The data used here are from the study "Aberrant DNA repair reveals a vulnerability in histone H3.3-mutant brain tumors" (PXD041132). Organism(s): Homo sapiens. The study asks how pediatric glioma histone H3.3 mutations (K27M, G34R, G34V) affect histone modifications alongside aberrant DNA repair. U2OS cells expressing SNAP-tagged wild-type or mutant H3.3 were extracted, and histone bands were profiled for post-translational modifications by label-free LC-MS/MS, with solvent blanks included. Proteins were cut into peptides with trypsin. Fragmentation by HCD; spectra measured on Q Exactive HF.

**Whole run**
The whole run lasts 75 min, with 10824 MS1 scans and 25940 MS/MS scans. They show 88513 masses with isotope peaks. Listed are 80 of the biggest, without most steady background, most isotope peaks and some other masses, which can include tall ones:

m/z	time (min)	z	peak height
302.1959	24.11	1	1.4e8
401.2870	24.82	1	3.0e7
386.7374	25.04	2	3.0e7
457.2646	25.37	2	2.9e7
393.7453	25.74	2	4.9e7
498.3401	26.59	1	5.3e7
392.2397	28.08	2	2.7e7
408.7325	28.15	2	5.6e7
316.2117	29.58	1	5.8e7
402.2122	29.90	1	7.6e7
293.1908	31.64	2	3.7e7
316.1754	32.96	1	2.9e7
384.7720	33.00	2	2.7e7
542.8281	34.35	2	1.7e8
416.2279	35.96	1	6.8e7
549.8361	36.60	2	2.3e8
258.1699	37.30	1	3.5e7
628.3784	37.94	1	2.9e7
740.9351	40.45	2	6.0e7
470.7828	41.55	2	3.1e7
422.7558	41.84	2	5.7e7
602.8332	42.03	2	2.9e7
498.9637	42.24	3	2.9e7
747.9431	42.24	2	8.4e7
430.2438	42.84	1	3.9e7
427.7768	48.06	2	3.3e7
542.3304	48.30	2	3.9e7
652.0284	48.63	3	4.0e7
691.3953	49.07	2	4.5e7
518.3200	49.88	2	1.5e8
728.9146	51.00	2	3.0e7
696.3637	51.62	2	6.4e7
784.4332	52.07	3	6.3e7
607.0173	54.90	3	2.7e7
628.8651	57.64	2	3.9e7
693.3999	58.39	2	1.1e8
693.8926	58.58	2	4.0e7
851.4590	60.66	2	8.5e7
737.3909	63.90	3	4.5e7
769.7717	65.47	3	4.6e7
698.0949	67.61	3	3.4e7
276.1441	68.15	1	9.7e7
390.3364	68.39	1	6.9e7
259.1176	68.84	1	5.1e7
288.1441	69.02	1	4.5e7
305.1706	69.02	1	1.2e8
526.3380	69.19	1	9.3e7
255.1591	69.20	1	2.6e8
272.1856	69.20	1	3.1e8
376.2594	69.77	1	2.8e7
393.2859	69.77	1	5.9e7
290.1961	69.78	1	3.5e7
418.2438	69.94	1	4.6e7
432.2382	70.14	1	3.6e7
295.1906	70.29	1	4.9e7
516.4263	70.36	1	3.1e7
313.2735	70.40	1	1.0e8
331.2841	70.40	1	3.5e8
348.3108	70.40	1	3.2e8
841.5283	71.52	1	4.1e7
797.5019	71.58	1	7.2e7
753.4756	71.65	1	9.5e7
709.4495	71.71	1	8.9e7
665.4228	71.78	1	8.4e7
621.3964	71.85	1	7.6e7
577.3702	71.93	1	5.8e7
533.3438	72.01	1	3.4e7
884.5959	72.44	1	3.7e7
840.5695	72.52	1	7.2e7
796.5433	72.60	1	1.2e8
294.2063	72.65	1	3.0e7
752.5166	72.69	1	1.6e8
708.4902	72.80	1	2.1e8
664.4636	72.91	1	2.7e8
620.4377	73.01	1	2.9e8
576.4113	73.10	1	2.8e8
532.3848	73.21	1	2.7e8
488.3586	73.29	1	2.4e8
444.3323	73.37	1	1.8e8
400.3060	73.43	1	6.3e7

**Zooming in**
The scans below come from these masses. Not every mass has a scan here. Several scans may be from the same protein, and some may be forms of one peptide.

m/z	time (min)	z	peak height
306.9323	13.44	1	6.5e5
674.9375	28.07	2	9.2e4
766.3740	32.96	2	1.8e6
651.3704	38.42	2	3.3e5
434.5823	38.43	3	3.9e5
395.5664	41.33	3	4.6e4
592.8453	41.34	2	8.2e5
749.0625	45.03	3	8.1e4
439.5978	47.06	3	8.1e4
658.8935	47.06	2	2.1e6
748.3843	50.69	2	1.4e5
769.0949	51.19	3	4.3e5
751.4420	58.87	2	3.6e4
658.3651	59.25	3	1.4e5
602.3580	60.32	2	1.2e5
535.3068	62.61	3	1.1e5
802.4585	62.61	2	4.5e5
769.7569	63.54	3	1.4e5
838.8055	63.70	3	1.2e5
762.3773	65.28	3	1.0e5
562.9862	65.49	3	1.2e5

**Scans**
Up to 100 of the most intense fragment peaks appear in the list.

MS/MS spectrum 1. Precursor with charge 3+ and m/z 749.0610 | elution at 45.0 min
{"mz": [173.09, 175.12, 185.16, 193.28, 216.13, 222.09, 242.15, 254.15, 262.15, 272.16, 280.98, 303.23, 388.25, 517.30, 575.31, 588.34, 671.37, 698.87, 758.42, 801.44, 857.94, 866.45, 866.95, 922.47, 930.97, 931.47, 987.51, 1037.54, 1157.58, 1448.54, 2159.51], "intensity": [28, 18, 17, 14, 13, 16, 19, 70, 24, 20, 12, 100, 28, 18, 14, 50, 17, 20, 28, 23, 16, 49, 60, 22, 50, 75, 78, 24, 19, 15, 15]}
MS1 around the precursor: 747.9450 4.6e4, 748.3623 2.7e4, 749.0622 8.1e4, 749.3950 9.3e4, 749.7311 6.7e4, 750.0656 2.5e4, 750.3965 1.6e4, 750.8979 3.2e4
Ranking:
1. ATVLESEGTRESAINVAEGK[+56.0262]K (prob. 40%)
Source protein: Stomatin-like protein 2, mitochondrial (STOML2, Q9UJZ1), if the peptide is right
Fragment assignments:
987.51  y18++
931.47  y17++ M+1
254.15  b3-H2O+
866.95  y16++ M+1
930.97  y17++
588.34  y5+
866.45  y16++
758.42  y14++
388.25  y3+
173.09  b2+
801.44  y7+
922.47  y17-NH3++
272.16  b3+
242.15  internal GK[+56.0262]
517.30  y4+
857.94  y16-NH3++

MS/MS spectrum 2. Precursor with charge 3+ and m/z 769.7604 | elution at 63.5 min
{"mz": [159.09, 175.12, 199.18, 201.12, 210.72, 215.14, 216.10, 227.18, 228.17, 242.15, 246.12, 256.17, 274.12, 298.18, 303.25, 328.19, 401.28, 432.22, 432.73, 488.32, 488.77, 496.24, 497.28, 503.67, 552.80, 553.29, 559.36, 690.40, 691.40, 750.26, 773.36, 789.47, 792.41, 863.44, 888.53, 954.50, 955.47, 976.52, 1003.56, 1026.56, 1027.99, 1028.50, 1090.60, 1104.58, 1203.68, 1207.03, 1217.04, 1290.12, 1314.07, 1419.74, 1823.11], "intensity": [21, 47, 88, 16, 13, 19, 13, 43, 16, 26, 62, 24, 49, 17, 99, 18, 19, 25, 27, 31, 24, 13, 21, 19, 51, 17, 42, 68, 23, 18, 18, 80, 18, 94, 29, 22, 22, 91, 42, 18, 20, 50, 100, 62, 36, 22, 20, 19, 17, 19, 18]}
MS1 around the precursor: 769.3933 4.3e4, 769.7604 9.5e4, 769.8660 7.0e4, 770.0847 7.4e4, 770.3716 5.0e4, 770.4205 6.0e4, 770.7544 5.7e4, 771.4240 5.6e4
Ranking:
1. K[+56.0262]VQHQDALQISDVVMASLLR (prob. 70%)
2. [+56.0262]-KVQHQDALQISDVVMASLLR (prob. 20%)
The fragments leave the site open.
Source protein: Importin subunit beta-1 (KPNB1, Q14974)
Fragment assignments (top candidate):
1090.60  y10+
863.44  b7+
976.52  b8+
199.18  internal LL-CO
789.47  y7+
690.40  y6+
1104.58  b9+
552.80  b9++
175.12  y1+
227.18  internal LL
1003.56  y9+
559.36  y5+
1203.68  y11+
488.32  y4+
888.53  y8+
242.15  internal LQ
432.22  b7++
488.77  b8++
1419.74  b12+
401.28  y3+
792.41  b6+
201.12  internal IS

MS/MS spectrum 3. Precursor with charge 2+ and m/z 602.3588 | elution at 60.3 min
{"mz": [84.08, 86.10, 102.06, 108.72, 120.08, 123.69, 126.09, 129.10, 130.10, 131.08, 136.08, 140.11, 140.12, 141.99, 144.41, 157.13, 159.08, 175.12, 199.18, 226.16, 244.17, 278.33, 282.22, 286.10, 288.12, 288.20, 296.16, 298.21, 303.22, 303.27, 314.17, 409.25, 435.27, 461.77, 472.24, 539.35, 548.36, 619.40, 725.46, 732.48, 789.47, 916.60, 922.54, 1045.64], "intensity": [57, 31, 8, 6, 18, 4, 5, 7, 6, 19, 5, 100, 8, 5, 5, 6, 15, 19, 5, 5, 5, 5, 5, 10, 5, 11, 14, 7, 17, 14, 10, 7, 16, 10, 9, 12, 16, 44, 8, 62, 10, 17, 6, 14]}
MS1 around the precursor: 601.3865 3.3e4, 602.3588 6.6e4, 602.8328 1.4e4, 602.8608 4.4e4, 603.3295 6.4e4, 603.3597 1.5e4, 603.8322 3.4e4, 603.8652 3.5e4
Ranking:
1. SAEK[+56.0262]LALFLR (prob. 90%)
Source protein: Zinc finger CCHC domain-containing protein 3 (ZCCHC3, Q9NUD5)
Fragment assignments:
732.48  y6+
619.40  y5+
86.10  imm. L/I
131.08  a2+
175.12  y1+
120.08  imm. F
916.60  y7+
548.36  y4+
435.27  y3+
159.08  b2+
296.16  internal EK[+56.0262]-H2O
1045.64  y8+
288.20  y2+
314.17  internal EK[+56.0262]
472.24  b4+
102.06  imm. E
298.21  internal K[+56.0262]L
288.12  b3+

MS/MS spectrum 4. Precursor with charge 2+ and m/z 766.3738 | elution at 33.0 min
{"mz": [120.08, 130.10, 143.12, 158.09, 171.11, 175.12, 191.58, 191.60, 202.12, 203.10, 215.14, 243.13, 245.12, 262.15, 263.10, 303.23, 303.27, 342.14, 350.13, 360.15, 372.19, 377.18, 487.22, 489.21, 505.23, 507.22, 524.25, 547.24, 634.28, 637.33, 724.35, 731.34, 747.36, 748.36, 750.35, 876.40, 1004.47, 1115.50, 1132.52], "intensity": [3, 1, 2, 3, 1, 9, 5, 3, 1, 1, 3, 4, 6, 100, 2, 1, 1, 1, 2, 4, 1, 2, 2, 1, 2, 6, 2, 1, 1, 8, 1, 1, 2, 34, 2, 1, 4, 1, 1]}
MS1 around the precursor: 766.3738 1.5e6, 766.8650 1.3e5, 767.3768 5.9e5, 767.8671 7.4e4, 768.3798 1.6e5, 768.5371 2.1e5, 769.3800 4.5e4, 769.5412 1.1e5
Ranking: unassigned

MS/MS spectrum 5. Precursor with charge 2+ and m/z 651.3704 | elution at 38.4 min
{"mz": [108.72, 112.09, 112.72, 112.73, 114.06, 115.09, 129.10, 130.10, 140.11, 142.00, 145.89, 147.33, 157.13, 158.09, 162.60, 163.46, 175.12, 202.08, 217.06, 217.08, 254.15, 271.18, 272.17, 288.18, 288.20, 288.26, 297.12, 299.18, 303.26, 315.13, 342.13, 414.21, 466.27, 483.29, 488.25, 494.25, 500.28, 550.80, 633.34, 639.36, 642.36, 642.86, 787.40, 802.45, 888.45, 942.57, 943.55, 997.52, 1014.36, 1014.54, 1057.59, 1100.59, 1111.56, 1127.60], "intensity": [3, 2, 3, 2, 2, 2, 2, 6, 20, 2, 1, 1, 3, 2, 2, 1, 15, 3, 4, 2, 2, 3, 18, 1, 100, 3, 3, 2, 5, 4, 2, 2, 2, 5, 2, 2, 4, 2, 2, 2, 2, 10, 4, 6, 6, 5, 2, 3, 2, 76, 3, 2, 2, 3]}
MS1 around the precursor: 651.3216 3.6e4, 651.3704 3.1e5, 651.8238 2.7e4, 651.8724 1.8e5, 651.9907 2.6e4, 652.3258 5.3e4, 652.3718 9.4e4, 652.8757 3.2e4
Ranking:
1. K[+56.0262]NK[+56.0262]YRPDLR (prob. 85%)
Source protein: Large ribosomal subunit protein eL28 (RPL28, P46779)
Fragment assignments:
288.20  y2+
1014.54  b7+
175.12  y1+
642.86  prec-NH3++
802.45  b5+
483.29  b3+
500.28  y4+
997.52  b7-NH3+
271.18  a2+
157.13  a1+
1127.60  b8+
466.27  b3-NH3+
639.36  y5-NH3+
112.09  imm. R-NH3
1100.59  y8-NH3+
158.09  y1-NH3+
642.36  prec-H2O++
550.80  y8-NH3++

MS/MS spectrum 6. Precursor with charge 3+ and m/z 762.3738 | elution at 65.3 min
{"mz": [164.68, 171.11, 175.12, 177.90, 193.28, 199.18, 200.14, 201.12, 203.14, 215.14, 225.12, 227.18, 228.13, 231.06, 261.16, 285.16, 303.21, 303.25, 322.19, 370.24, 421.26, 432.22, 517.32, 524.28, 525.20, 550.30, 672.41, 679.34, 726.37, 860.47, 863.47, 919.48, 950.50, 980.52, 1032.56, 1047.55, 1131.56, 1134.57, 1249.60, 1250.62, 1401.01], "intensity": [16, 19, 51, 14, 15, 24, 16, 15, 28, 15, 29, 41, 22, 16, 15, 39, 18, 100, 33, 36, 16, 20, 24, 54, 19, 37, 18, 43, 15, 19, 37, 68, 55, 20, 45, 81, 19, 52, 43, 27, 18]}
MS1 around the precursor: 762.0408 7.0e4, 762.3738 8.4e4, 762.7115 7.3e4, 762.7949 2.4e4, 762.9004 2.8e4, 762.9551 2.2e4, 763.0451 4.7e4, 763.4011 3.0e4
Ranking:
1. GIGGIFFDDLDSPSK[+56.0262]EEVFR with an M+1 precursor (prob. 90%)
Source protein: Oxygen-dependent coproporphyrinogen-III oxidase, mitochondrial (CPOX, P36551)
Fragment assignments:
1047.55  y8+
950.50  y7+
524.28  y8++
1134.57  y9+
175.12  y1+
679.34  y5+
1249.60  y10+
285.16  b4+
863.47  y6+
550.30  y4+
322.19  y2+
228.13  b3+
171.11  b2+
525.20  internal FFDD
200.14  a3+
421.26  y3+
231.06  internal DD
261.16  internal IF

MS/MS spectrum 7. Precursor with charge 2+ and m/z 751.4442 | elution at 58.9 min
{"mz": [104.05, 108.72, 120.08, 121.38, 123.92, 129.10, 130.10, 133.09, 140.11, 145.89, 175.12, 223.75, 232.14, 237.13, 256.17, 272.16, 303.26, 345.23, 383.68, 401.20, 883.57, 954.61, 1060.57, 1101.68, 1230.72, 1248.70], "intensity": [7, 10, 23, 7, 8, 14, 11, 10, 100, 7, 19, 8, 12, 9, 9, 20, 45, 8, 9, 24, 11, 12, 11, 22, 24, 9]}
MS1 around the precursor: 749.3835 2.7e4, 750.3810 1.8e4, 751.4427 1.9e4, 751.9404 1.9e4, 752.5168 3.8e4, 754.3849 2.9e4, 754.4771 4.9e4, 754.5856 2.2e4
Ranking:
1. SK[+56.0262]EFAQIIK[+56.0262]IGR (prob. 85%)
Source protein: Fumarate hydratase, mitochondrial (FH, P07954)
Fragment assignments:
1230.72  y10+
401.20  b3+
120.08  imm. F
1101.68  y9+
272.16  b2+
175.12  y1+
954.61  y8+
232.14  y2+
883.57  y7+
345.23  y3+

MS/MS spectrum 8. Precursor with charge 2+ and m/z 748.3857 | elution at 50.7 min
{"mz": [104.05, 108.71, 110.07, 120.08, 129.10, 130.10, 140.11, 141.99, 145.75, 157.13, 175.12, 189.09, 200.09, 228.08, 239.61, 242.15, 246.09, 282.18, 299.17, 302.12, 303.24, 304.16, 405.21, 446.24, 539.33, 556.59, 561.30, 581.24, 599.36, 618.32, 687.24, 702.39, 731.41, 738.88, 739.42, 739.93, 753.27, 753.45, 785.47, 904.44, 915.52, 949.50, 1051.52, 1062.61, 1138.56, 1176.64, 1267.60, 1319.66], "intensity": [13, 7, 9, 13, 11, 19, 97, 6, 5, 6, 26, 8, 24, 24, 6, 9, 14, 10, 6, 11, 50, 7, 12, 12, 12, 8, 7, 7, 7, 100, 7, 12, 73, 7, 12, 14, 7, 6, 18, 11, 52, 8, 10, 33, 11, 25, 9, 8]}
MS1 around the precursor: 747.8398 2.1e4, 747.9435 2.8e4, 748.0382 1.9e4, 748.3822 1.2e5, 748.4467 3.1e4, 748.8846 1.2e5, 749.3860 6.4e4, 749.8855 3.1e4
Ranking:
1. STMNFK[+56.0262]IGGVTER (prob. 90%)
Source protein: Fumarate hydratase, mitochondrial (FH, P07954)
Fragment assignments:
618.32  y6+
731.41  y7+
915.52  y8+
1062.61  y9+
175.12  y1+
1176.64  y10+
246.09  internal MN
120.08  imm. F
104.05  imm. M
405.21  y3+
446.24  internal NFK[+56.0262]
302.12  b3-H2O+
189.09  b2+
581.24  b5+
561.30  y5+
304.16  y2+

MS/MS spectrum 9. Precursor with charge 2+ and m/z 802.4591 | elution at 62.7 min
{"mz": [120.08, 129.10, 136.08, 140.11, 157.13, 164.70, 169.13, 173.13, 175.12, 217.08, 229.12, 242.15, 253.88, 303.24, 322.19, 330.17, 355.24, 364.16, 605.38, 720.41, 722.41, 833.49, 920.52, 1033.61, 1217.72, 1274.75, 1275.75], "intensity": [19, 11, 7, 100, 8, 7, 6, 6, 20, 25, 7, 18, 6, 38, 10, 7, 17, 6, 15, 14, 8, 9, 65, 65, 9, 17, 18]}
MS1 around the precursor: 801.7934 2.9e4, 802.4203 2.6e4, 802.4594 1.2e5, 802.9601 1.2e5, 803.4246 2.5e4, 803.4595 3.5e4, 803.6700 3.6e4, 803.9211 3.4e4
Ranking:
1. SELGK[+56.0262]LSLDK[+56.0262]VFR (prob. 90%)
Source protein: Stomatin-like protein 2, mitochondrial (STOML2, Q9UJZ1)
Fragment assignments:
1033.61  y8+
920.52  y7+
217.08  b2+
175.12  y1+
120.08  imm. F
1275.75  y10+ M+1
242.15  internal GK[+56.0262]
355.24  internal LGK[+56.0262]
1274.75  y10+
605.38  y4+
720.41  y5+
322.19  y2+
833.49  y6+
1217.72  y9+
330.17  b3+
229.12  internal LD

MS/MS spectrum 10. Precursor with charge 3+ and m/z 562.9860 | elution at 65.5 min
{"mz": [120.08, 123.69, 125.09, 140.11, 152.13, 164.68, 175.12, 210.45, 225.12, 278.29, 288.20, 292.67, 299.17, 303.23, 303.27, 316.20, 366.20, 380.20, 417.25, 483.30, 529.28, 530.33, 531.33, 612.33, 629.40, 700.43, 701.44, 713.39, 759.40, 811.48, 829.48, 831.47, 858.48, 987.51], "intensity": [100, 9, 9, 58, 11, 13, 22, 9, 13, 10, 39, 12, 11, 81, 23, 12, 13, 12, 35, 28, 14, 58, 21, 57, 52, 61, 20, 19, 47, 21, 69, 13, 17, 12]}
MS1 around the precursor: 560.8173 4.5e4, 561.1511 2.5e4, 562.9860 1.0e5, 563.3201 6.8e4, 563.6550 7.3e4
Ranking:
1. [+56.0262]-KGGK[+56.0262]EFVEAVLELR (prob. 75%)
2. K[+56.0262]GGK[+56.0262]EFVEAVLELR (prob. 10%)
The fragments leave the site open.
Source protein: Core histone macro-H2A.1 (MACROH2A1, O75367)
Fragment assignments (top candidate):
120.08  imm. F
829.48  y7+
700.43  y6+
530.33  y4+
612.33  b5+
629.40  y5+
759.40  b6+
288.20  y2+
417.25  y3+
483.30  b4+
175.12  y1+
811.48  y7-H2O+
858.48  b7+
225.12  b2-NH3+
987.51  b8+
380.20  b6++
299.17  b3+

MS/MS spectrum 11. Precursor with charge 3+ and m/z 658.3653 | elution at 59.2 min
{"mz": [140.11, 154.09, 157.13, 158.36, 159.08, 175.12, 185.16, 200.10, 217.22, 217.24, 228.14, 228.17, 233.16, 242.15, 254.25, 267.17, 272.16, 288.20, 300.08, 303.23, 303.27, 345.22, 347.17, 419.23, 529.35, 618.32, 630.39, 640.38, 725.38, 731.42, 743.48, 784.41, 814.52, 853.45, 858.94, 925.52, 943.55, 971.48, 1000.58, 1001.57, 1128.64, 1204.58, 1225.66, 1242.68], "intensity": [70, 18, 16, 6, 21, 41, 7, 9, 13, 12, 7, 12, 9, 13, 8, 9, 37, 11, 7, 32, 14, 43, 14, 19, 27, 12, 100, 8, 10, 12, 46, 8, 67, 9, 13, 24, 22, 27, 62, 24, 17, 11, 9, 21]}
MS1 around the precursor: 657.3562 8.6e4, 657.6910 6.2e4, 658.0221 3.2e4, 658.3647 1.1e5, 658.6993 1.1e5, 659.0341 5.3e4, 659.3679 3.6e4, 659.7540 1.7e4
Ranking:
1. SALFAQLNQGEAITK[+56.0262]GLR (prob. 90%)
Source protein: Adenylyl cyclase-associated protein 2 (CAP2, P40123)
Fragment assignments:
630.39  y5+
814.52  y7+
1000.58  y9+
743.48  y6+
345.22  y3+
175.12  y1+
272.16  b3+
529.35  y4+
943.55  y8+
1242.68  y11+
159.08  b2+
419.23  b4+
1128.64  y10+
347.17  internal FAQ
242.15  internal QL
731.42  b7+
618.32  b6+
288.20  y2+
200.10  internal AQ
1225.66  y11-NH3+
228.14  internal LN

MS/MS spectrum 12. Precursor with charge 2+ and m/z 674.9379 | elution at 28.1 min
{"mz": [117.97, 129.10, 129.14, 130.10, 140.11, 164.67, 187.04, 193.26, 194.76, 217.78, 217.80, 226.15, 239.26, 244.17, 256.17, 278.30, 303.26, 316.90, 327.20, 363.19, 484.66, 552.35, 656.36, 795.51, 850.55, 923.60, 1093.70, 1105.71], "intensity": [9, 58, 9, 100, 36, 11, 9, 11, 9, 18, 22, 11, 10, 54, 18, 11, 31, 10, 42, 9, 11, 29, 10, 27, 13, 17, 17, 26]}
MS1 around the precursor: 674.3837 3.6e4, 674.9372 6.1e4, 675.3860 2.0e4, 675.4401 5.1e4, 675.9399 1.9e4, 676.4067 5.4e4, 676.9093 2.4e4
Ranking:
1. AK[+56.0262]AVKPKAAK[+56.0262]PK (prob. 75%)
2. AK[+56.0262]AVKPK[+56.0262]AAKPK (prob. 15%)
The fragments leave the site open.
Source protein: Histone H1.4 (H1-4, P10412) (or a close relative)
Fragment assignments (top candidate):
129.10  y1-H2O+
244.17  y2+
327.20  b3+
552.35  internal PKAAK[+56.0262]
795.51  y7+
1105.71  b10+
256.17  b2+
923.60  y8+
850.55  b8+
226.15  y2-H2O+

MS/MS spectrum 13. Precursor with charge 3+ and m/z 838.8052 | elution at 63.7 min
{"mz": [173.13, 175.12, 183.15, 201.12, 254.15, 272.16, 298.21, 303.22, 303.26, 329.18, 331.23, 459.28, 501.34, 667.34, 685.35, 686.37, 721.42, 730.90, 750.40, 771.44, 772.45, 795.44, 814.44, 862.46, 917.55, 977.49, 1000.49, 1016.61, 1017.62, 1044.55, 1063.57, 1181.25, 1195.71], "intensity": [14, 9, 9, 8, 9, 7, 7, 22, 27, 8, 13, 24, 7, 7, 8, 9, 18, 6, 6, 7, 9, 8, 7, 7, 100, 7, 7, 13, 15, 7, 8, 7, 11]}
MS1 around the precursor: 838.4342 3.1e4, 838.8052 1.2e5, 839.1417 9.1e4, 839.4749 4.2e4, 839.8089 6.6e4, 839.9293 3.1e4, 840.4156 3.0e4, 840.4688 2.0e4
Ranking:
1. SIQADGLVWGSSK[+56.0262]LVPVGYGIK[+56.0262]K (prob. 35%)
Source protein: Elongation factor 1-beta (EEF1B2, P24534), if the peptide is right
Fragment assignments:
917.55  y8+
459.28  y8++
721.42  y6+
1017.62  y9+ M+1
173.13  a2+
1016.61  y9+
331.23  y2+
254.15  internal PVG
329.18  b3+
201.12  b2+
685.35  b7+
667.34  b7-H2O+
272.16  internal SK[+56.0262]
501.34  y4+
298.21  internal K[+56.0262]L

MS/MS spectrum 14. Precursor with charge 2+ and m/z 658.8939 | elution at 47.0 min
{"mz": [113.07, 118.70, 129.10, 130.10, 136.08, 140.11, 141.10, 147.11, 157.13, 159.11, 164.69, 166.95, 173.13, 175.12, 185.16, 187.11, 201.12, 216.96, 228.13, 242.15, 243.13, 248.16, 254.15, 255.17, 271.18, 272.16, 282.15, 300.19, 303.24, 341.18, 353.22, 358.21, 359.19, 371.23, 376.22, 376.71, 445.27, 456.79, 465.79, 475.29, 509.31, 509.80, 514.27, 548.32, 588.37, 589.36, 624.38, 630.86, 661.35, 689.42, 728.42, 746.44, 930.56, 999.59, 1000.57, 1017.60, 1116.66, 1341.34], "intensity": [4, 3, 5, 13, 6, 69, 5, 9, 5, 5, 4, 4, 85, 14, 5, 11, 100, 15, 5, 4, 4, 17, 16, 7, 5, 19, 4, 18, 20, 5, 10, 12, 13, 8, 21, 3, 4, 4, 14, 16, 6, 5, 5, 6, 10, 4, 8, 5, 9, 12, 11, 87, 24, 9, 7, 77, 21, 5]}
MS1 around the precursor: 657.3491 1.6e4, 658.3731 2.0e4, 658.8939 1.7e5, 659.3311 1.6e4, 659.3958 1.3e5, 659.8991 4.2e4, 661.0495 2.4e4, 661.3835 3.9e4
Ranking:
1. SLVSK[+56.0262]GTLVQTK (prob. 90%)
Source protein: Histone H1.4 (H1-4, P10412) (or a close relative)
Fragment assignments:
201.12  b2+
746.44  y7+
173.13  a2+
1017.60  y9+
930.56  y8+
376.22  y3+
1116.66  y10+
272.16  internal SK[+56.0262]
300.19  b3+
248.16  y2+
475.29  y4+
254.15  internal SK[+56.0262]-H2O
465.79  y8++
359.19  y3-NH3+
358.21  y3-H2O+
689.42  y6+
728.42  y7-H2O+
187.11  internal VS
588.37  y5+
353.22  internal VSK[+56.0262]-H2O
147.11  y1+
999.59  y9-H2O+
371.23  internal VSK[+56.0262]
1000.57  y9-NH3+
509.31  y9++
129.10  y1-H2O+
159.11  internal VS-CO
242.15  internal K[+56.0262]G

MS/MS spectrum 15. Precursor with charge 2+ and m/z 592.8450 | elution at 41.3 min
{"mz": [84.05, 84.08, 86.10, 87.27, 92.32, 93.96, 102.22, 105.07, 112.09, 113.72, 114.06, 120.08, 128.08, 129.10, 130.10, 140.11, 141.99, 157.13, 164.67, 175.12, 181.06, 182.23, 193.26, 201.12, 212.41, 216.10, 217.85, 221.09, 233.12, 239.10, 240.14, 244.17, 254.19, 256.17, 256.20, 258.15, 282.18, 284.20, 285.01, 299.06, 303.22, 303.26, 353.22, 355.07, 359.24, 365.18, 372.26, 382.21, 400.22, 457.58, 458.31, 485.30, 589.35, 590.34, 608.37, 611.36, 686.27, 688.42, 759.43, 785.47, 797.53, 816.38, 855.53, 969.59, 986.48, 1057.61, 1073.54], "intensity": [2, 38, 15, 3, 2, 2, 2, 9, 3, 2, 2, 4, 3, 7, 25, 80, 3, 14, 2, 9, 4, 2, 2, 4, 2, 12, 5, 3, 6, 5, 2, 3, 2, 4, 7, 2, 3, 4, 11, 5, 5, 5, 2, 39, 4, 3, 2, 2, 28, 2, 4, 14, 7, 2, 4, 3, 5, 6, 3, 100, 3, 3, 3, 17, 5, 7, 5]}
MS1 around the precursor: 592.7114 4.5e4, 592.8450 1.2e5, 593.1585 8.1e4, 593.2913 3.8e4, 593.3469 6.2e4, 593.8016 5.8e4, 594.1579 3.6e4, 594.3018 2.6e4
Ranking:
1. SQK[+56.0262]PVMVK[+56.0262]R (prob. 90%)
Source protein: Large ribosomal subunit protein eL28 (RPL28, P46779)
Fragment assignments:
785.47  y6+
400.22  b3+
969.59  y7+
485.30  y7++
216.10  b2+
175.12  y1+
589.35  y4+
688.42  y5+
458.31  y3+
359.24  y2+
611.36  internal PVMVK[+56.0262]
112.09  imm. R-NH3
382.21  b3-H2O+
240.14  b4-H2O++
84.05  imm. Q-NH3

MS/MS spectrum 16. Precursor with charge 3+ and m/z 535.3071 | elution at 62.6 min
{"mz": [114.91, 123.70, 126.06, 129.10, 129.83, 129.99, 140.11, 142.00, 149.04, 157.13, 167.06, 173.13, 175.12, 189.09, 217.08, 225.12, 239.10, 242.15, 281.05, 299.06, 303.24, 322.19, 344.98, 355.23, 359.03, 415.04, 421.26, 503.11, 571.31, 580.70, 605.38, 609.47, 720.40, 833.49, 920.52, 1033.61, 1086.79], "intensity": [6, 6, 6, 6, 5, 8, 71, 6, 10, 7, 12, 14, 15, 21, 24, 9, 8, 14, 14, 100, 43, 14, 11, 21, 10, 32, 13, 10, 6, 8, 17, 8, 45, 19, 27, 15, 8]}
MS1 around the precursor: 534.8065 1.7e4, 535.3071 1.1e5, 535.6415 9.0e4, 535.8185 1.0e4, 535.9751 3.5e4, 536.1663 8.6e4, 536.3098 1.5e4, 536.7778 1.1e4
Same neutral mass as scan 9, in a different charge state and at about the same time. Recurring here: that scan's b2+, y1+, y2+, y4+, y5+, y6+, y7+ and y8+.
Ranking:
1. SELGK[+56.0262]LSLDK[+56.0262]VFR (prob. 90%)
Source protein: Stomatin-like protein 2, mitochondrial (STOML2, Q9UJZ1)
Fragment assignments:
720.40  y5+
920.52  y7+
217.08  b2+
355.23  internal LGK[+56.0262]
189.09  a2+
833.49  y6+
605.38  y4+
1033.61  y8+
175.12  y1+
322.19  y2+
421.26  y3+
571.31  b5+

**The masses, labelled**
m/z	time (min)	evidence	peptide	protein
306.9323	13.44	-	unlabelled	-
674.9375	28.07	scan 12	AK[+56.0262]AVKPKAAK[+56.0262]PK (site uncertain)	H1-4 (or a close relative)
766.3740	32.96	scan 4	unlabelled	-
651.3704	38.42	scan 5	K[+56.0262]NK[+56.0262]YRPDLR	RPL28
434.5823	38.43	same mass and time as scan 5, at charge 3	K[+56.0262]NK[+56.0262]YRPDLR	RPL28
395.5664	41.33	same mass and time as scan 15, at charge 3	SQK[+56.0262]PVMVK[+56.0262]R	RPL28
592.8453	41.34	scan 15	SQK[+56.0262]PVMVK[+56.0262]R	RPL28
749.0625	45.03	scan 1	ATVLESEGTRESAINVAEGK[+56.0262]K (only a guess)	STOML2, if the peptide is right
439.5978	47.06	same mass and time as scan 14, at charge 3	SLVSK[+56.0262]GTLVQTK	H1-4 (or a close relative)
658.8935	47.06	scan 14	SLVSK[+56.0262]GTLVQTK	H1-4 (or a close relative)
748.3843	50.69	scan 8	STMNFK[+56.0262]IGGVTER	FH
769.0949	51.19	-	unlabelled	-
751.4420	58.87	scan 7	SK[+56.0262]EFAQIIK[+56.0262]IGR	FH
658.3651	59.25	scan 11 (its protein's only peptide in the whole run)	SALFAQLNQGEAITK[+56.0262]GLR	CAP2 (rests on one peptide)
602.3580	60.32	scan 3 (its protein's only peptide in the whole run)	SAEK[+56.0262]LALFLR	ZCCHC3 (rests on one peptide)
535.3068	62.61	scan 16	SELGK[+56.0262]LSLDK[+56.0262]VFR	STOML2
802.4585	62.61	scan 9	SELGK[+56.0262]LSLDK[+56.0262]VFR	STOML2
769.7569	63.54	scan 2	K[+56.0262]VQHQDALQISDVVMASLLR (site uncertain)	KPNB1
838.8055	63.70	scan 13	SIQADGLVWGSSK[+56.0262]LVPVGYGIK[+56.0262]K (only a guess)	EEF1B2, if the peptide is right
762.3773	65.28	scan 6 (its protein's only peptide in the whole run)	GIGGIFFDDLDSPSK[+56.0262]EEVFR with an M+1 precursor	CPOX (rests on one peptide)
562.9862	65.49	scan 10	[+56.0262]-KGGK[+56.0262]EFVEAVLELR (site uncertain)	MACROH2A1

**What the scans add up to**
- Scans 5 and 15: 2 peptides of Large ribosomal subunit protein eL28 (RPL28, P46779). These scans cover residues 99-107 and 120-128 of its 137 residues.
- Scans 7 and 8: 2 peptides of Fumarate hydratase, mitochondrial (FH, P07954). These scans cover residues 75-87 and 222-233 of its 510 residues.
- Scans 12 and 14: 2 peptides of Histone H1.4 (H1-4, P10412). These scans cover residues 86-97 and 191-202 of its 219 residues. Each could also come from a close relative.